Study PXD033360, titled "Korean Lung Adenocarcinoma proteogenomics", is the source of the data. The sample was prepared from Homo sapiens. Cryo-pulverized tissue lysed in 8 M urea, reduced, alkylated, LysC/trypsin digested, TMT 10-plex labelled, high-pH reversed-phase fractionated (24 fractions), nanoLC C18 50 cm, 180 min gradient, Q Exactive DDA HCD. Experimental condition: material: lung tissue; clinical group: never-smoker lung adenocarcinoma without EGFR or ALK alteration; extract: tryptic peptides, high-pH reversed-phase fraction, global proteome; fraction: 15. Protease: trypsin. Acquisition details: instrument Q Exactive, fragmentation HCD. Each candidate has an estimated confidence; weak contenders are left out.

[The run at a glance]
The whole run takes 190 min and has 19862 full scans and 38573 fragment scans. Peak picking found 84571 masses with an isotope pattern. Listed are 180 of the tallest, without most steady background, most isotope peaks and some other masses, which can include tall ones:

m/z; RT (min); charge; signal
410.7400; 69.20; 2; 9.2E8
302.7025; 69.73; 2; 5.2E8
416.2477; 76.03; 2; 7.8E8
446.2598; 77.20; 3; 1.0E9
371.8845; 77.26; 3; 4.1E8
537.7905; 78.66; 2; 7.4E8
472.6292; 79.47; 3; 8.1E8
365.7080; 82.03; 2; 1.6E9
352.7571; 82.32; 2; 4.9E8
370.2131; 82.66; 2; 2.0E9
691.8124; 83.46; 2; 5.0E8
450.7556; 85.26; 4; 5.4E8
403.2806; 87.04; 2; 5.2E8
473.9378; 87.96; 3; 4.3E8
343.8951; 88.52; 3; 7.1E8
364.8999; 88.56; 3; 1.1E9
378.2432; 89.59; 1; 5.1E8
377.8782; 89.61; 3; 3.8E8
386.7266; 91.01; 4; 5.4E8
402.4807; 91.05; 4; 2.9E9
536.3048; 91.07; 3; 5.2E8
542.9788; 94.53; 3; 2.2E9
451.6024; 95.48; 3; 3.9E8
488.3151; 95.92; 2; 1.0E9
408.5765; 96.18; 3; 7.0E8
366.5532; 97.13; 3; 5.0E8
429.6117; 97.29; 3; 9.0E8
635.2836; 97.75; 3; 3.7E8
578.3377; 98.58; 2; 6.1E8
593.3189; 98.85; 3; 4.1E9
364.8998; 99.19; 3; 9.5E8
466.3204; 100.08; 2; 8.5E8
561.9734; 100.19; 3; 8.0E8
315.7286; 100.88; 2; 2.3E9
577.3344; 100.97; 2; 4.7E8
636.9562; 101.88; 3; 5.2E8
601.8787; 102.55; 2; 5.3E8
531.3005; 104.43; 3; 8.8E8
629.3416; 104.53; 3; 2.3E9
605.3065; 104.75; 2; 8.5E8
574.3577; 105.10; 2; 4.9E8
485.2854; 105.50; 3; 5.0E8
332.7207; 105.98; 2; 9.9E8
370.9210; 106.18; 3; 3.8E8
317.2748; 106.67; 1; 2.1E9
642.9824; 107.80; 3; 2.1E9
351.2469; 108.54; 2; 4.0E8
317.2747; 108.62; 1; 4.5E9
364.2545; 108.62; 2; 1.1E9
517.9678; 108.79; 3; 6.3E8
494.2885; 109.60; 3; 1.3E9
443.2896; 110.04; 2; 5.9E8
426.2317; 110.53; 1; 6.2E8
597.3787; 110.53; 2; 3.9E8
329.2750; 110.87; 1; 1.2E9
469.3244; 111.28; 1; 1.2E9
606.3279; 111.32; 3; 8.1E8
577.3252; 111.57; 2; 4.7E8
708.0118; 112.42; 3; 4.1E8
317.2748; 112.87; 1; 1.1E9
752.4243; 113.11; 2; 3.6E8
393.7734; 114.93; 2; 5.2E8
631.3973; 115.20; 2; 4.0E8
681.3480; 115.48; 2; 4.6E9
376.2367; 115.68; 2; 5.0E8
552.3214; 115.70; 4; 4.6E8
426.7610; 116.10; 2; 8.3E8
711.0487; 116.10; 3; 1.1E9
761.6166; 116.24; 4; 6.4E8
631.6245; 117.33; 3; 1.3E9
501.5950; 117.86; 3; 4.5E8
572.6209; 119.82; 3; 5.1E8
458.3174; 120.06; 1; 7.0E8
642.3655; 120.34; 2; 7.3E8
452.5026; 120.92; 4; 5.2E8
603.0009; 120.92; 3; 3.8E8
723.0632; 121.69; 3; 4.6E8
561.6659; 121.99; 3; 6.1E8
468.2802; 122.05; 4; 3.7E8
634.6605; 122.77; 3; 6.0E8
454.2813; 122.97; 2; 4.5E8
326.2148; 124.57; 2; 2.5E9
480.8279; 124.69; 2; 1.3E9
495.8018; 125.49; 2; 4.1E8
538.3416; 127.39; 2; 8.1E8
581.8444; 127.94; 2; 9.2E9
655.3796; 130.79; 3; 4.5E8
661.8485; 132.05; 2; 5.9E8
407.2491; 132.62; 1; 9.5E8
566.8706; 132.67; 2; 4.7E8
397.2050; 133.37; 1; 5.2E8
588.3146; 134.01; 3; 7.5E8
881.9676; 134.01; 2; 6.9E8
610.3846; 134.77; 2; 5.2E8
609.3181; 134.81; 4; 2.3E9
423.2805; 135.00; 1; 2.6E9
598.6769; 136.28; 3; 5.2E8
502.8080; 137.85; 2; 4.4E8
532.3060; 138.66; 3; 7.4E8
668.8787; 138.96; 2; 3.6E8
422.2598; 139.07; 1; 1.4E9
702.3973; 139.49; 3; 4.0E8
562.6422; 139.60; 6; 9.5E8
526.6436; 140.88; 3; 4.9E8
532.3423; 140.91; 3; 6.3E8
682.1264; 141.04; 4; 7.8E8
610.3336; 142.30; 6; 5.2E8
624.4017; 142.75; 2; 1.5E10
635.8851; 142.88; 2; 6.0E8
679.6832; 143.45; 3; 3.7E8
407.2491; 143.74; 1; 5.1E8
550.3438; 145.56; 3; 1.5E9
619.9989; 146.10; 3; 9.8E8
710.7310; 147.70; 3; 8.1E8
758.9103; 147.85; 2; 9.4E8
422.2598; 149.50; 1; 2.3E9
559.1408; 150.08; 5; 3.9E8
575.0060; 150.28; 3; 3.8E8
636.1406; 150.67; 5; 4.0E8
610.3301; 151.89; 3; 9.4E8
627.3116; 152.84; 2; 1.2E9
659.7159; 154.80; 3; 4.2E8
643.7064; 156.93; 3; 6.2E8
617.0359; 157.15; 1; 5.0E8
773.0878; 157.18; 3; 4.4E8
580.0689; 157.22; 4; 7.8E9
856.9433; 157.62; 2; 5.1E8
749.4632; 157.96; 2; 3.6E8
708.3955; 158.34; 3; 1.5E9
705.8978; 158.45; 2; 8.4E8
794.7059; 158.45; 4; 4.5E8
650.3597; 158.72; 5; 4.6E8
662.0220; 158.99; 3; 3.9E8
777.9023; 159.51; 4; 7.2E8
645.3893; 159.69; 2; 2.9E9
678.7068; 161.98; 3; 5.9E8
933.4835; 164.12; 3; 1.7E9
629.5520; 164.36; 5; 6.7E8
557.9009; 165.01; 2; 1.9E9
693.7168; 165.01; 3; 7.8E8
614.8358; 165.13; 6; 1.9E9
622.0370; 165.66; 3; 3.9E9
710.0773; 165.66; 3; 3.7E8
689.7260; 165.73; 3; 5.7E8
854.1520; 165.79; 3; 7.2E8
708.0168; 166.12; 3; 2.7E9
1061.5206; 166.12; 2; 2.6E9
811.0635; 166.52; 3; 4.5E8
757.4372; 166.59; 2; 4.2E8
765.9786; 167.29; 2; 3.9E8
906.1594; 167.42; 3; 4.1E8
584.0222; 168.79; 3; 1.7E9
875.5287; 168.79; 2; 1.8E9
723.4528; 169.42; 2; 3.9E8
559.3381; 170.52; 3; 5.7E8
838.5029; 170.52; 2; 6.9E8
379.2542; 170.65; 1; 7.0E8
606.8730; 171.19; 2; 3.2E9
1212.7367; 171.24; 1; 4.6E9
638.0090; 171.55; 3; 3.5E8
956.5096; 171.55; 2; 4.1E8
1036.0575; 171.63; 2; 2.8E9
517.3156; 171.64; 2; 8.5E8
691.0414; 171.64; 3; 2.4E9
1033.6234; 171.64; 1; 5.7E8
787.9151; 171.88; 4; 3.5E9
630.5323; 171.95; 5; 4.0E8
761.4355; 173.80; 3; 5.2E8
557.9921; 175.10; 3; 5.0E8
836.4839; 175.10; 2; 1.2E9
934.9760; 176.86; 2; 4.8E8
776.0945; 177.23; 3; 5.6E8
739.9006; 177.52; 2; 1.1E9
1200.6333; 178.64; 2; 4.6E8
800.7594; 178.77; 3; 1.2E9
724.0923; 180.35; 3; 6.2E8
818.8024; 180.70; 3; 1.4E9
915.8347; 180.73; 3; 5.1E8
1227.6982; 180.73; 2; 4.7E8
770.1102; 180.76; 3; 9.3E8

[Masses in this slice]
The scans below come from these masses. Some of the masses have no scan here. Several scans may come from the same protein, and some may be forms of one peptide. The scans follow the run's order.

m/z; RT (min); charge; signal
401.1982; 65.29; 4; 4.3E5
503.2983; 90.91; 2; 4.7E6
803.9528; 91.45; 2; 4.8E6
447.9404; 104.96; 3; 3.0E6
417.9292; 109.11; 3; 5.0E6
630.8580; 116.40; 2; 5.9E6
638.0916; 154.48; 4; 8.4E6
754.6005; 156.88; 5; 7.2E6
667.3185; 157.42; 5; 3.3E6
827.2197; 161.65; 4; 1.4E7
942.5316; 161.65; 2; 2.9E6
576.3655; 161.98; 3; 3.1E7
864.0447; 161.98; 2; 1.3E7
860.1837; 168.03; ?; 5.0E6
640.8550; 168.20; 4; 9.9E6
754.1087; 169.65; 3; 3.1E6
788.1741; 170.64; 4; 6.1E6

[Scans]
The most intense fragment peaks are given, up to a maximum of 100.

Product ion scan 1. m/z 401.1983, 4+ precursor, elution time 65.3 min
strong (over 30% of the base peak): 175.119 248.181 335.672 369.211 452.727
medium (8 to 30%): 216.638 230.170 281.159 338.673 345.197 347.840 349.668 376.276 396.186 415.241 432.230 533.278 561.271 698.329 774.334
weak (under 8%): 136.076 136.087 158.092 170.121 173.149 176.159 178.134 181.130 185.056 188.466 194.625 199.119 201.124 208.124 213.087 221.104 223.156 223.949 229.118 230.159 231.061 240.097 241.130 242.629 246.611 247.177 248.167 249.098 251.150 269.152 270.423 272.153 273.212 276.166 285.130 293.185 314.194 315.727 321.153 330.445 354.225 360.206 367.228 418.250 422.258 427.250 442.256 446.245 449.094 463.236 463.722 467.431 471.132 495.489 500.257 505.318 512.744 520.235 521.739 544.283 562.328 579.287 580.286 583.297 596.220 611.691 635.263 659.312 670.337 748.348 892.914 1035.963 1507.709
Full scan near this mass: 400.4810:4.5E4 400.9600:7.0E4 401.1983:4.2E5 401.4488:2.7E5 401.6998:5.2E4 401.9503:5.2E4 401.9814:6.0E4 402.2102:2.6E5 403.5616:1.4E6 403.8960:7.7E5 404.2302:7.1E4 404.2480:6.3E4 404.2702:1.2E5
Interpretation: (tmt)-DSEHIDDETRR
ID confidence: secure
From: Epiplakin (EPPK1, P58107)
Marked peaks:
y1-NH3	158.09
y1	175.12
ID-CO internal	201.12
y3-NH3++	208.12
y3++	216.64
HI-CO internal	223.16
ID internal	229.12
cleaved tag	230.17
DD internal	231.06
HI internal	251.15
y4-H2O++	272.15
y4++	281.16
y2-NH3	314.19
y5++	338.67
b1	345.20
y8+++	347.84
b4++	349.67
y6++	396.19
y3-NH3	415.24
b2	432.23
y7++	452.73
b6++	463.72
y8-NH3++	512.74
a3	533.28
y4-NH3	544.28
b3	561.27
y5-NH3	659.31
a4	670.34
b4	698.33
y6-NH3	774.33

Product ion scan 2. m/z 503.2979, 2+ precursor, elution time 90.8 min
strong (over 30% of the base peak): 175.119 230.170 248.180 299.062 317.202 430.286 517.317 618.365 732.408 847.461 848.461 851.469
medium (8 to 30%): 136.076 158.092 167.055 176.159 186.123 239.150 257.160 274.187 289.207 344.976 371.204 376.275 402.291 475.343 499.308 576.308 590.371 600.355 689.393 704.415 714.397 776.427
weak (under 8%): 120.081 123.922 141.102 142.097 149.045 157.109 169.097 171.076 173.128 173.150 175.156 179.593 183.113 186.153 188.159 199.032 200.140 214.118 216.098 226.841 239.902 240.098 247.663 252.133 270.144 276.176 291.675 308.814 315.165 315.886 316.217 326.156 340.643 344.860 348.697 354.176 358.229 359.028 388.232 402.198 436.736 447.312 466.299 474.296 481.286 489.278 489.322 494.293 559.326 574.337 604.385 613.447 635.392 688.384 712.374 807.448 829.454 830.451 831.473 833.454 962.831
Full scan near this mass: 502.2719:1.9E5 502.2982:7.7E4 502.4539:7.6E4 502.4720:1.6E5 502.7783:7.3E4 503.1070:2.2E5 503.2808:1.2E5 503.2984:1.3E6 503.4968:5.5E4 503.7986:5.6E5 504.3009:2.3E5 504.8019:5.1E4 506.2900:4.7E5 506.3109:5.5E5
Interpretation: (tmt)-SISTNVR
ID confidence: secure
From: Armadillo-like helical domain-containing protein 3 (ARMH3, Q5T2E6)
Marked peaks:
y1-H2O	157.11
y1-NH3	158.09
y1	175.12
NV-CO internal	186.12
NV internal	214.12
TN internal	216.10
cleaved tag	230.17
y2-NH3	257.16
y2	274.19
a1	289.21
TNV internal	315.17
b1	317.20
y3-NH3	371.20
y3	388.23
STNV internal	402.20
a2	402.29
b2	430.29
y4	489.28
a3	489.32
prec-H2O++	494.29
b3-H2O	499.31
b3	517.32
y5	576.31
a4	590.37
b4-H2O	600.36
b4	618.37
y6	689.39
a5	704.42
b5-H2O	714.40
b5	732.41
b6	831.47

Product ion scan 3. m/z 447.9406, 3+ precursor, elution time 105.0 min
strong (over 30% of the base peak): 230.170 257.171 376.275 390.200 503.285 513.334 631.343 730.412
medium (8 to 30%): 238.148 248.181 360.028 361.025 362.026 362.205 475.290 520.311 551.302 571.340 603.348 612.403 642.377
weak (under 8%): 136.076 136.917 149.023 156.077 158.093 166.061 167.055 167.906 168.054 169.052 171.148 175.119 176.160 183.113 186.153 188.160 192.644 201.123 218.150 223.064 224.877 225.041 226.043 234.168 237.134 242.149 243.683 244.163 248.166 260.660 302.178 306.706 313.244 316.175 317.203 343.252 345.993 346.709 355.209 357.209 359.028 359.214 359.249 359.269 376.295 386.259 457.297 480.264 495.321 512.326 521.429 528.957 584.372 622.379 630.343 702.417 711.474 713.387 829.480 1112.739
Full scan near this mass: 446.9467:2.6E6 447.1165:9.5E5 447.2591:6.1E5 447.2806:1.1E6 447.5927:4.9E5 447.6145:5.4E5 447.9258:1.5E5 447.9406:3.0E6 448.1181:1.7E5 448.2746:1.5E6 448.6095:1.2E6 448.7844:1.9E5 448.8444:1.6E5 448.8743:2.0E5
Interpretation: (tmt)-C(cam)IQVVHK(tmt)
ID confidence: secure
From: Armadillo-like helical domain-containing protein 3 (ARMH3, Q5T2E6)
Marked peaks:
cleaved tag	230.17
VH internal	237.13
IQ internal	242.15
y2++	257.17
y3++	306.71
y1-NH3	359.25
a1	362.21
y1	376.28
b1	390.20
a2	475.29
y2-H2O	495.32
b2	503.29
y2	513.33
a3	603.35
y3	612.40
b3	631.34
a4	702.42
y4	711.47
b4-NH3	713.39
b4	730.41
b5	829.48

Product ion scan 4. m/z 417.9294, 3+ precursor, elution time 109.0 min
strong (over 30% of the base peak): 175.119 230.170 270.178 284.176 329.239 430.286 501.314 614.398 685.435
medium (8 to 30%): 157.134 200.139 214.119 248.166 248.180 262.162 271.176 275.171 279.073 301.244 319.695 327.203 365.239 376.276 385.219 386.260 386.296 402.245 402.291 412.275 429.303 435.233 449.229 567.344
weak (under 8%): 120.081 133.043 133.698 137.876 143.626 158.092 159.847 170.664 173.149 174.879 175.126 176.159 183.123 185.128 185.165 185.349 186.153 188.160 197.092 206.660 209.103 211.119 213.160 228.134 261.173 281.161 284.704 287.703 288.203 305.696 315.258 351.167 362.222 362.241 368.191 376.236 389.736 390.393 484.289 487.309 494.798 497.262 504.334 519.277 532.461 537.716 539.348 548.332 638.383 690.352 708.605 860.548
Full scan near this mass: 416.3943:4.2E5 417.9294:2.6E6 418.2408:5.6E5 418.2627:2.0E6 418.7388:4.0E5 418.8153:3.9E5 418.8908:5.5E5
Interpretation: (tmt)-VTHALVNIR
ID confidence: secure
From: Armadillo-like helical domain-containing protein 3 (ARMH3, Q5T2E6)
Marked peaks:
AL-CO internal	157.13
y1-NH3	158.09
y1	175.12
AL internal	185.13
LV-CO internal	185.17
NI-CO internal	200.14
HA internal	209.10
LV internal	213.16
VN internal	214.12
NI internal	228.13
cleaved tag	230.17
y2-NH3	271.18
b3-H2O++	275.17
b3++	284.18
y2	288.20
a1	301.24
b4++	319.70
LVN internal	327.20
b1	329.24
b5++	376.24
y3-NH3	385.22
y3	402.25
a2	402.29
b2-H2O	412.28
b2	430.29
y4-NH3	484.29
y4	501.31
a3	539.35
b3	567.34
y5	614.40
b4	638.38
y6	685.44

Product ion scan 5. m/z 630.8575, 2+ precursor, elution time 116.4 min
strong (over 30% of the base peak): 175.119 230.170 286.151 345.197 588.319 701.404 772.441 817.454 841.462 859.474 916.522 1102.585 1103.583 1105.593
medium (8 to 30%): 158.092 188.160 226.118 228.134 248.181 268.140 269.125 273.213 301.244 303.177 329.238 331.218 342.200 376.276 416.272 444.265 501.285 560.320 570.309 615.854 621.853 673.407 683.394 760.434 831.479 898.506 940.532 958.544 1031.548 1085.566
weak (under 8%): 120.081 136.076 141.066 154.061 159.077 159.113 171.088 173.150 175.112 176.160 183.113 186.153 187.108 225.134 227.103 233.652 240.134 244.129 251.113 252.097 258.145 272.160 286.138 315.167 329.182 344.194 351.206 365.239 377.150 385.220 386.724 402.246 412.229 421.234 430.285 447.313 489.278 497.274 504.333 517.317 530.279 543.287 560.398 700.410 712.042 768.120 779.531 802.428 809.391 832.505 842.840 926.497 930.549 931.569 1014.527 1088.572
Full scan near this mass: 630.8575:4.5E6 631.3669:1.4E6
Interpretation: (tmt)-DVGSLASVQR
ID confidence: secure
From: Epiplakin (EPPK1, P58107)
Marked peaks:
AS-H2O internal	141.07
y1-NH3	158.09
AS internal	159.08
SV-CO internal	159.11
y1	175.12
SV internal	187.11
VGS-H2O internal	226.12
VQ internal	228.13
cleaved tag	230.17
GSL-H2O internal	240.13
VGS internal	244.13
GSL internal	258.15
SLA internal	272.16
y2-NH3	286.15
y2	303.18
SVQ internal	315.17
GSLA internal	329.18
b1	345.20
y3-NH3	385.22
y3	402.25
a2	416.27
b2	444.27
y4	489.28
b3	501.29
y5-NH3	543.29
y5	560.32
b4-H2O	570.31
b4	588.32
prec-H2O++	621.85
a5	673.41
b5-H2O	683.39
b5	701.40
y7	760.43
b6	772.44
y8	817.45
a7	831.48
b7-H2O	841.46
b7	859.47
y9-H2O	898.51
y9	916.52
a8	930.55
b8-H2O	940.53
b8	958.54

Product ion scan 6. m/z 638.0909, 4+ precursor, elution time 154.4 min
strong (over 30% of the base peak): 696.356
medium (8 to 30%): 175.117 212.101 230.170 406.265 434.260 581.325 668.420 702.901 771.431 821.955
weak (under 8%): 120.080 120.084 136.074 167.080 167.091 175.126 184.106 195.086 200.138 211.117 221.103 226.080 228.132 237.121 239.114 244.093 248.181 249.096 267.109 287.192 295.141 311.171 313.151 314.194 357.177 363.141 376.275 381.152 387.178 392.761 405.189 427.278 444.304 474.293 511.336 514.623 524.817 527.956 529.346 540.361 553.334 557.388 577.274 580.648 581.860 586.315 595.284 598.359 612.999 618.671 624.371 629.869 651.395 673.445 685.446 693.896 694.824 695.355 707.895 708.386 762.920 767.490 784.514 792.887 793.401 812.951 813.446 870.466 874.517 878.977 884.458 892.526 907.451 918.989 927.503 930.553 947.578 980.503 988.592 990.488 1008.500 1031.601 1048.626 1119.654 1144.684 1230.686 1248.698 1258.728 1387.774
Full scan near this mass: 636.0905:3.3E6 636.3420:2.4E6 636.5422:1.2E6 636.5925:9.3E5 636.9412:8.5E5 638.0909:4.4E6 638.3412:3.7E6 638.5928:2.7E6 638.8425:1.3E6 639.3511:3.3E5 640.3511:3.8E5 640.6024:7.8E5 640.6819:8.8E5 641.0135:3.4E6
Interpretation: (tmt)-GFFDPNTHENLTYVQLLRR
ID confidence: secure
From: Epiplakin (EPPK1, P58107)
Marked peaks:
immonium F	120.08
immonium Y	136.07
y1	175.12
PN-CO internal	184.11
NL-CO internal	200.14
TH-CO internal	211.12
PN internal	212.10
TH-H2O internal	221.10
EN-H2O internal	226.08
NL internal	228.13
cleaved tag	230.17
TH internal	239.11
EN internal	244.09
HE-H2O internal	249.10
HE internal	267.11
b1	287.19
PNT-H2O internal	295.14
PNT internal	313.15
y2-NH3	314.19
ENL internal	357.18
HEN-H2O internal	363.14
HEN internal	381.15
y6++	392.76
a2	406.27
y3-NH3	427.28
b2	434.26
y3	444.30
y7++	474.29
QLLR internal	511.34
y12+++	514.62
y8++	524.82
y4-NH3	540.36
a3	553.33
y4	557.39
b3	581.33
y14+++	586.32
y15+++	618.67
y10-NH3++	629.87
y5-NH3	668.42
y5	685.45
y11-H2O++	693.90
b10++	694.82
b4	696.36
y11++	702.90
y12-NH3++	762.92
y6-NH3	767.49
y12++	771.43
y6	784.51
b12-H2O++	792.89
b5	793.40
y13-H2O++	812.95
y13-NH3++	813.45
y13++	821.96
y14-NH3++	870.47
y14++	878.98
b6	907.45
y15-NH3++	918.99
y15++	927.50
y7-NH3	930.55
y7	947.58
a7	980.50
b7-H2O	990.49
b7	1008.50
y8-NH3	1031.60
y8	1048.63
y9-NH3	1144.68
y10-NH3	1258.73
y11-NH3	1387.77

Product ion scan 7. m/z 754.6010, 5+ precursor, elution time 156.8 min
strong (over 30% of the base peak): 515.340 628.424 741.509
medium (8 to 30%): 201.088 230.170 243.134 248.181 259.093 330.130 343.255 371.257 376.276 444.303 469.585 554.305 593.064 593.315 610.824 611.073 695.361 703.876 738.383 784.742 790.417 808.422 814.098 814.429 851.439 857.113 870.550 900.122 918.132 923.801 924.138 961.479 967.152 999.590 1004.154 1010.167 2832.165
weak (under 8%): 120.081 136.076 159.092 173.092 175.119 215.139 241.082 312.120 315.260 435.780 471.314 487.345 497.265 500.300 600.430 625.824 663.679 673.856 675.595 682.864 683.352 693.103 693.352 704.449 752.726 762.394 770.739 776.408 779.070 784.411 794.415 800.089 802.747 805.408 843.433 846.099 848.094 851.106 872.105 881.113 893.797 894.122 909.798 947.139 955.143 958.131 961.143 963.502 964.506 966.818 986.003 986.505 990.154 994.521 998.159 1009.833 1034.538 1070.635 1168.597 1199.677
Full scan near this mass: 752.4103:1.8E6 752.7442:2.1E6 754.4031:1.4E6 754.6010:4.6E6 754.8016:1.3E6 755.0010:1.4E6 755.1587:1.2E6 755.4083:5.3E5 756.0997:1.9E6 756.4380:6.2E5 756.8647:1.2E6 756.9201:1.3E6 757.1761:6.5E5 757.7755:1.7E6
Interpretation: (tmt)-LTAIIEEAEEAPGARPQLQDAWRGPREPGPAGR as its M+1 isotope
ID confidence: secure
From: Epiplakin (EPPK1, P58107)
Marked peaks:
immonium W	159.09
TA internal	173.09
y1	175.12
EA internal	201.09
IE-CO internal	215.14
cleaved tag	230.17
EE-H2O internal	241.08
IE internal	243.13
EE internal	259.09
EEA-H2O internal	312.12
a1	315.26
EEA internal	330.13
b1	343.26
b2	444.30
y13+++	469.59
a3	487.35
y10++	497.27
b3	515.34
y6	554.31
a4	600.43
b4	628.42
y7	683.35
y13-NH3++	695.36
y13++	703.88
b5	741.51
y22+++	790.42
y23+++	814.10
y23+++ iso1	814.43
y24+++	857.11
b6	870.55
y25+++	900.12
y26+++	923.80
y26+++ iso1	924.14
y27+++	966.82
y27+++ iso1	967.15
y18-NH3++	986.00
y18-NH3++ iso1	986.51
y18++	994.52
b7	999.59
y28+++	1009.83
y28+++ iso1	1010.17
b8	1070.64
b9	1199.68

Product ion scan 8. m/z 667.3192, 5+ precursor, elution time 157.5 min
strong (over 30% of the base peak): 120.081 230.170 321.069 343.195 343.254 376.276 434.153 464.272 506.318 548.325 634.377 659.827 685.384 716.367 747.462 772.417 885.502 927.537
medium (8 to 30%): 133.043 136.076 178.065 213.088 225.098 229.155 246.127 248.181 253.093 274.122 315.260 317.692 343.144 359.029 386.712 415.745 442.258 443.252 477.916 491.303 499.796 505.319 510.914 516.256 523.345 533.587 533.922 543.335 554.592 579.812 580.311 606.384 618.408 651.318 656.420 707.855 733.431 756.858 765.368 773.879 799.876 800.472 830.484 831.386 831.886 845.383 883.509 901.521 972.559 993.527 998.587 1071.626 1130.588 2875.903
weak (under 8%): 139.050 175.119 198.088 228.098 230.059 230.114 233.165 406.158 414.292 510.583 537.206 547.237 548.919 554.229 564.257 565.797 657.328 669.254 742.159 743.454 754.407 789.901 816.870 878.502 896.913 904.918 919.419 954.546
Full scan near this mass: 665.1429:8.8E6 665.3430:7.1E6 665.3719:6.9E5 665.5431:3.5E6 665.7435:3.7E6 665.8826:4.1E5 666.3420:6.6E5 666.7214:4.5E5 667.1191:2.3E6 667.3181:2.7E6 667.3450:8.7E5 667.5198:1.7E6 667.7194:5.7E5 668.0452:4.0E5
Interpretation: (tmt)-IYQLMDHSNM(ox)DC(cam)FIC(cam)C(cam)ILSHGDK(tmt) as its M+1 isotope
ID confidence: probable
From: Caspase-8 (CASP8, Q14790)
Marked peaks:
immonium F	120.08
immonium C(cam)	133.04
immonium Y	136.08
HS internal	225.10
cleaved tag	230.17
IC(cam)-CO internal	246.13
DH internal	253.09
IC(cam) internal	274.12
a1	315.26
C(cam)C(cam) internal	321.07
y4++	343.20
b1	343.25
y1	376.28
y5++	386.71
IC(cam)C(cam) internal	434.15
y6++	443.25
y10+++	477.92
y2	491.30
y7++	499.80
b2	506.32
IC(cam)C(cam)I internal	547.24
y3	548.33
b7++	565.80
y8++	579.81
y8++ iso1	580.31
a3	606.38
b3	634.38
y9-NH3++	651.32
b9-H2O++	657.33
y9++	659.83
y4	685.38
y10-NH3++	707.86
y10++	716.37
b4	747.46
y5-H2O	754.41
y5	772.42
y11++	789.90
b5	878.50
y6	885.50
b6	993.53
y7	998.59
b7	1130.59

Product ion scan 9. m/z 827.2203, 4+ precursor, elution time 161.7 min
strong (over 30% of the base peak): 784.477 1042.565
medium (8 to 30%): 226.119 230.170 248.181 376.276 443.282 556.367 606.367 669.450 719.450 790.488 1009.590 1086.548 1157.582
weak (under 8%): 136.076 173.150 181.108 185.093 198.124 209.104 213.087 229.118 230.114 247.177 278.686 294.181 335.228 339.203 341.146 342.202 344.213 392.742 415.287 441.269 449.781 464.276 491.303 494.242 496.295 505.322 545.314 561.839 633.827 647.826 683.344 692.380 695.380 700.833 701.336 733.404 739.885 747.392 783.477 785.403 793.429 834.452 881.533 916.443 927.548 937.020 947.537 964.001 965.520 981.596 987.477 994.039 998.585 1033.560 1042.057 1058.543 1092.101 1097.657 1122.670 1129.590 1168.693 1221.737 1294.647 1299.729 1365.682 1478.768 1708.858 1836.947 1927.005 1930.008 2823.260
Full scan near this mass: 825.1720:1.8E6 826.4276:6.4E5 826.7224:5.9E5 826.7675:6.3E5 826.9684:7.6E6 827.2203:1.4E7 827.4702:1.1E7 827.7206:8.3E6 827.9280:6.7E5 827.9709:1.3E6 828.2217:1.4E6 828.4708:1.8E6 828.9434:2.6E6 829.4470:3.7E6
Interpretation: unassigned

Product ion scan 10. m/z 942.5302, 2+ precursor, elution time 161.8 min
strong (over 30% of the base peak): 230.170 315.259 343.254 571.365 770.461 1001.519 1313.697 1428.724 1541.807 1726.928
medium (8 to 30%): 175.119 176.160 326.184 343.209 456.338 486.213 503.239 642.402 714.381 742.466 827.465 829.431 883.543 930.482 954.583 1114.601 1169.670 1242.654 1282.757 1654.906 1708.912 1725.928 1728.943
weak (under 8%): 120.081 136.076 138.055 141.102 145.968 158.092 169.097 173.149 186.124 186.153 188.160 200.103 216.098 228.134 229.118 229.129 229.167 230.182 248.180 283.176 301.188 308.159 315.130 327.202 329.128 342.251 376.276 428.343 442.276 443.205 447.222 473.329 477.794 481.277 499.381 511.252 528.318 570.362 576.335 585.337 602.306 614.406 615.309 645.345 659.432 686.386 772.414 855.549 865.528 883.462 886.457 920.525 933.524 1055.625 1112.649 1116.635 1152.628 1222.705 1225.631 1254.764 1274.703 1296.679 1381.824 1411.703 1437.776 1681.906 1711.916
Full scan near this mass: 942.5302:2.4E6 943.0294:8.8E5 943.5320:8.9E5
Interpretation: (tmt)-LLDAQLATGGLVC(cam)PAR
ID confidence: secure
From: Epiplakin (EPPK1, P58107)
Marked peaks:
PA-CO internal	141.10
y1-NH3	158.09
PA internal	169.10
y1	175.12
AQ internal	200.10
TGG internal	216.10
GGL internal	228.13
LD internal	229.12
y2-NH3	229.13
cleaved tag	230.17
DAQ internal	315.13
a1	315.26
y3-NH3	326.18
GGLV internal	327.20
C(cam)PA internal	329.13
y3	343.21
b1	343.25
a2	428.34
b2	456.34
y4-NH3	486.21
y4	503.24
b3	571.37
y5	602.31
a4	614.41
b4	642.40
a5	742.47
b5	770.46
y7	772.41
y8	829.43
a6	855.55
b6-H2O	865.53
b6	883.54
y9	930.48
prec-H2O++	933.52
b7	954.58
y10	1001.52
b8	1055.63
b9	1112.65
y11	1114.60
b10	1169.67
y12-NH3	1225.63
y12	1242.65
a11	1254.76
b11	1282.76
y13-NH3	1296.68
y13	1313.70
b12	1381.82
y14-NH3	1411.70
y14	1428.72
y15	1541.81

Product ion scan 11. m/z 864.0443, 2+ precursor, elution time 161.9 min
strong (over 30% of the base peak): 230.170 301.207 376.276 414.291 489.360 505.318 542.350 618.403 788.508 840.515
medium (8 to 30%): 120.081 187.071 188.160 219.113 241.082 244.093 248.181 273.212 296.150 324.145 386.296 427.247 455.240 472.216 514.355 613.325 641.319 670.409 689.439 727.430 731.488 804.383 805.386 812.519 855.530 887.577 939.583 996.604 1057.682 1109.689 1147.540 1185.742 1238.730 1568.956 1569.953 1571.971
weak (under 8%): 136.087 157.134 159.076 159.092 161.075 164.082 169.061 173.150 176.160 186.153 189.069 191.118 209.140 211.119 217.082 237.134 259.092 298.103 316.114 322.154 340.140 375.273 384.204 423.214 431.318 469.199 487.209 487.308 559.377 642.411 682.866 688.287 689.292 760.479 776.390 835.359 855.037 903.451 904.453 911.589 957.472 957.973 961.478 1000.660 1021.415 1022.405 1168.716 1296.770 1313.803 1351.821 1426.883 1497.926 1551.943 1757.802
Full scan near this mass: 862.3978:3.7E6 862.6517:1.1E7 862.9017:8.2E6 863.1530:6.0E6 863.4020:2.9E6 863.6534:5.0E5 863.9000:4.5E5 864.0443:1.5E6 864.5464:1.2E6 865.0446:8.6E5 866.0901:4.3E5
Interpretation: (tmt)-ALQQGLVGLELK(tmt)
ID confidence: secure
From: Epiplakin (EPPK1, P58107)
Marked peaks:
cleaved tag	230.17
a1	273.21
b1	301.21
y1	376.28
a2	386.30
b2	414.29
y2	489.36
a3	514.36
b3	542.35
y3	618.40
a4	642.41
b4	670.41
b5	727.43
y4	731.49
y5	788.51
a6	812.52
b6	840.52
prec-H2O++	855.04
prec-NH3++	855.53
y6	887.58
a7	911.59
b7	939.58
b8	996.60
y7	1000.66
y8	1057.68
b9	1109.69
y9-NH3	1168.72
y9	1185.74
b10	1238.73
y10-NH3	1296.77
y10	1313.80
b11	1351.82
y11	1426.88

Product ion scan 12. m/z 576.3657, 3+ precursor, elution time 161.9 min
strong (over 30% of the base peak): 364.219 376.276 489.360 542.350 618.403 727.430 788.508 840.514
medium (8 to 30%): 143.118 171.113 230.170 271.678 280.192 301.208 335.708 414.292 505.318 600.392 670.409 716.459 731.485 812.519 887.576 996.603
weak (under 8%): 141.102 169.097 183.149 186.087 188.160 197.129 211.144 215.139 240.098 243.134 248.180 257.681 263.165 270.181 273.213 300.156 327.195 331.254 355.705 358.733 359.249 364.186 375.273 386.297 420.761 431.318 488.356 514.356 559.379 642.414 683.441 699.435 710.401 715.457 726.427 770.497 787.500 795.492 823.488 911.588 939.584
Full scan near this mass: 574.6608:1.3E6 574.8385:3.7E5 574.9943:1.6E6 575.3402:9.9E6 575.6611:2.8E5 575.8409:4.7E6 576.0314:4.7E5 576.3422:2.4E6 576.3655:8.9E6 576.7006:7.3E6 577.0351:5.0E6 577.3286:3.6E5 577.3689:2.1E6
The same neutral mass as scan 11, at another charge and at about the same time. Shared peaks include scan 11's b7, b8, y1, y2, y3, y4, y5 and y6.
Interpretation: (tmt)-ALQQGLVGLELK(tmt)
ID confidence: secure
From: Epiplakin (EPPK1, P58107)
Marked peaks:
GL-CO internal	143.12
GL internal	171.11
QG internal	186.09
LE-CO internal	215.14
cleaved tag	230.17
LE internal	243.13
GLV internal	270.18
a1	273.21
GLE internal	300.16
b1	301.21
y1-NH3	359.25
y1	376.28
a2	386.30
b2	414.29
y2	489.36
a3	514.36
b3	542.35
y3-H2O	600.39
y3	618.40
a4	642.41
b4	670.41
a5	699.44
b5-NH3	710.40
b5	727.43
y4	731.49
y5-H2O	770.50
y5	788.51
a6	812.52
b6-NH3	823.49
b6	840.51
y6	887.58
a7	911.59
b7	939.58
b8	996.60

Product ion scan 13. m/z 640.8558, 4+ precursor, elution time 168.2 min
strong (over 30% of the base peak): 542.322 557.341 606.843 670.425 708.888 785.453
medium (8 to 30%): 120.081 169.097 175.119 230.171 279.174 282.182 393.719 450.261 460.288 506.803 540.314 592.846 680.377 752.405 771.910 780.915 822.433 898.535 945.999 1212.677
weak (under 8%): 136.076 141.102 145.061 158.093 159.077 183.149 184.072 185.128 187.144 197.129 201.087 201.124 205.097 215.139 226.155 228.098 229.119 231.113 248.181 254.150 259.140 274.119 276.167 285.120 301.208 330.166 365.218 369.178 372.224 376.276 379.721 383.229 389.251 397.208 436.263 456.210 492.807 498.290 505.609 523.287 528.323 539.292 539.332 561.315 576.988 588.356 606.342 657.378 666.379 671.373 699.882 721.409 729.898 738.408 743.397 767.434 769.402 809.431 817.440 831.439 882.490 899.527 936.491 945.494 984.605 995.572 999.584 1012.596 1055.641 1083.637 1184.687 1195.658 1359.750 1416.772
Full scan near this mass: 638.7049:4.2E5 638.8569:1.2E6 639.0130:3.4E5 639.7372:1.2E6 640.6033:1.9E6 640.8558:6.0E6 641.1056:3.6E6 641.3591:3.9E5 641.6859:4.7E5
Interpretation: (tmt)-AAREELLAEFGSGTLDLPALTR as its M+1 isotope
ID confidence: secure
From: Epiplakin (EPPK1, P58107)
Marked peaks:
immonium F	120.08
PA-CO internal	141.10
GS internal	145.06
y1-NH3	158.09
GT internal	159.08
PA internal	169.10
y1	175.12
LA internal	185.13
TL-CO internal	187.14
TL-H2O internal	197.13
AE internal	201.09
LD-CO internal	201.12
FG internal	205.10
TL internal	215.14
LD internal	229.12
cleaved tag	230.17
y2-NH3	259.14
y2	276.17
y5++	279.17
LPA internal	282.18
b1	301.21
TLD internal	330.17
y3-NH3	372.22
PALT internal	383.23
y3	389.25
b5++	393.72
DLPA internal	397.21
b6++	450.26
y4	460.29
b7-NH3++	498.29
b7++	506.80
y5-H2O	539.33
y5-NH3	540.31
b8++	542.32
y5	557.34
b9++	606.84
y6	670.43
b10-H2O++	671.37
b10++	680.38
b11-H2O++	699.88
b11++	708.89
b12-H2O++	743.40
b12++	752.41
y7-H2O	767.43
b5-NH3	769.40
b13-H2O++	771.91
b13++	780.92
y7	785.45
b14-H2O++	822.43
b14++	831.44
b6-NH3	882.49
y8	898.54
b16-H2O++	936.49
b16++	945.49
b16++ iso1	946.00
a7	984.61
b7-NH3	995.57
y9	999.58
b7	1012.60
a8	1055.64
b8	1083.64
a9	1184.69
b9-NH3	1195.66
b9	1212.68
b10	1359.75
b11	1416.77

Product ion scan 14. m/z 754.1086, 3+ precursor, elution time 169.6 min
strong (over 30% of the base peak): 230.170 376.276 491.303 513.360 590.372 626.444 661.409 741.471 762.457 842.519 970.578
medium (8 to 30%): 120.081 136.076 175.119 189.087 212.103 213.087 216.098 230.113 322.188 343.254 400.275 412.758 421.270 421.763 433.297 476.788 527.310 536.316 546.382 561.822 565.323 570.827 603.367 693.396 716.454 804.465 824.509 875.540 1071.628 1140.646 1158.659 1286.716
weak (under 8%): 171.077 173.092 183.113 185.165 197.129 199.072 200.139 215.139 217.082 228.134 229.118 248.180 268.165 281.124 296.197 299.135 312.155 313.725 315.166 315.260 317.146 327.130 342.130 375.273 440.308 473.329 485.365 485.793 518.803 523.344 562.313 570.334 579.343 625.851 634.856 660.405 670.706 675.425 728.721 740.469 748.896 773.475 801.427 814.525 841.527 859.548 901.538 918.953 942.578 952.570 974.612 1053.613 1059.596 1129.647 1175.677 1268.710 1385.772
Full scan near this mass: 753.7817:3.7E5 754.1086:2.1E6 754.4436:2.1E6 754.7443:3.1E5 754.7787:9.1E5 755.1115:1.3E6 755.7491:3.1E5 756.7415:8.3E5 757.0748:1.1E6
Interpretation: (tmt)-LGLLDTQTSQVLTAVDK(tmt)
ID confidence: secure
From: Epiplakin (EPPK1, P58107)
Marked peaks:
TS-H2O internal	171.08
TA internal	173.09
TS internal	189.09
LT-H2O internal	197.13
DT-H2O internal	199.07
QV-CO internal	200.14
TQ-H2O internal	212.10
LT internal	215.14
SQ internal	216.10
DT internal	217.08
QV internal	228.13
LD internal	229.12
TQ internal	230.11
cleaved tag	230.17
QTS-H2O internal	299.14
SQV internal	315.17
a1	315.26
QTS internal	317.15
b1	343.25
y1	376.28
b2	400.28
a3	485.37
y2	491.30
b3	513.36
y3	590.37
b4	626.44
y4	661.41
b5	741.47
y5	762.46
a6	814.53
b6-H2O	824.51
b6	842.52
y6	875.54
a7	942.58
b7-H2O	952.57
b7	970.58
y7	974.61
b8-H2O	1053.61
b8	1071.63
b9-H2O	1140.65
b9	1158.66
b10-H2O	1268.71
b10	1286.72
b11	1385.77

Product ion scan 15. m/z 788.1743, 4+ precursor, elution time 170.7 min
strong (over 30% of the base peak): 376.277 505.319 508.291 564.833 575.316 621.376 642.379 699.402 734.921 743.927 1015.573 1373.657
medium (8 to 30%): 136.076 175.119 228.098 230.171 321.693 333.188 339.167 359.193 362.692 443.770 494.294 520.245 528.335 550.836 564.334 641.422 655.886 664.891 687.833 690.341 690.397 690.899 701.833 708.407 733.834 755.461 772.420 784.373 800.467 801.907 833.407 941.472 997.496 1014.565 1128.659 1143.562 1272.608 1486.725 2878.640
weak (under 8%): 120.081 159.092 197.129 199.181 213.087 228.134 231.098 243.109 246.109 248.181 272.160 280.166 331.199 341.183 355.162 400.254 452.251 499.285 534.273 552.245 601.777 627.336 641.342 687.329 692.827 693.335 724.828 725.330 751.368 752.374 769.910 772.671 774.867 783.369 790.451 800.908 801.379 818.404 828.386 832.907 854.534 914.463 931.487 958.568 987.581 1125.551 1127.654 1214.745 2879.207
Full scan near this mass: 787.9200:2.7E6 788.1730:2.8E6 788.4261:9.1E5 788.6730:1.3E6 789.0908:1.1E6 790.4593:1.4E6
Interpretation: (tmt)-RQITASELLSSAIITEEM(ox)LQDLETGR
ID confidence: probable
From: Epiplakin (EPPK1, P58107)
Marked peaks:
y1	175.12
TE-H2O internal	213.09
SSA-H2O internal	228.10
cleaved tag	230.17
TE internal	231.10
SSA internal	246.11
SAI internal	272.16
y3	333.19
LSSA internal	359.19
b5++	400.25
b6++	443.77
b7-H2O++	499.29
b7++	508.29
b8++	564.83
y5	575.32
b9++	621.38
b10-H2O++	655.89
b10++	664.89
y6	690.34
b11-H2O++	699.40
b11++	708.41
b12-H2O++	734.92
b12++	743.93
b13++	800.47
y7-NH3	801.38
y7	818.40
y8-NH3	914.46
y8	931.49
a7	987.58
b7	1015.57
b8	1128.66
y10-CH4SO	1143.56
y11-CH4SO	1272.61
y12-CH4SO	1373.66

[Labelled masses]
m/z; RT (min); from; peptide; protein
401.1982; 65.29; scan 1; (tmt)-DSEHIDDETRR; EPPK1
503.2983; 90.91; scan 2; (tmt)-SISTNVR; ARMH3
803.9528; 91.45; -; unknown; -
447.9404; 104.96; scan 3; (tmt)-C(cam)IQVVHK(tmt); ARMH3
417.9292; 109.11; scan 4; (tmt)-VTHALVNIR; ARMH3
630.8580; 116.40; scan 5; (tmt)-DVGSLASVQR; EPPK1
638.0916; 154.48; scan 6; (tmt)-GFFDPNTHENLTYVQLLRR; EPPK1
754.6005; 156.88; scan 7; (tmt)-LTAIIEEAEEAPGARPQLQDAWRGPREPGPAGR as its M+1 isotope; EPPK1
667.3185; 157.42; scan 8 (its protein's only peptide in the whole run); (tmt)-IYQLMDHSNM(ox)DC(cam)FIC(cam)C(cam)ILSHGDK(tmt) as its M+1 isotope; CASP8 (rests on one peptide)
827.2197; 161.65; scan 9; unknown; -
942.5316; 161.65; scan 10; (tmt)-LLDAQLATGGLVC(cam)PAR; EPPK1
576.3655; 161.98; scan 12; (tmt)-ALQQGLVGLELK(tmt); EPPK1
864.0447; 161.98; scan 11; (tmt)-ALQQGLVGLELK(tmt); EPPK1
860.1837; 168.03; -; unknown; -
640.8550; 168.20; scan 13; (tmt)-AAREELLAEFGSGTLDLPALTR as its M+1 isotope; EPPK1
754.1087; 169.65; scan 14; (tmt)-LGLLDTQTSQVLTAVDK(tmt); EPPK1
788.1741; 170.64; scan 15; (tmt)-RQITASELLSSAIITEEM(ox)LQDLETGR; EPPK1

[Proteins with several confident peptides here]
- Scans 1, 5, 6, 7, 10, 11, 12, 13, 14 and 15: 9 peptides of Epiplakin (EPPK1, P58107). These scans cover residues 98-109, 394-409, 595-604, 1382-1398, 2091-2101, 2179-2204, 2385-2403, 2548-2569 and 2571-2603 of its 5088 residues.
- Scans 2, 3 and 4: 3 peptides of Armadillo-like helical domain-containing protein 3 (ARMH3, Q5T2E6). These scans cover residues 471-477, 586-594 and 662-668 of its 689 residues.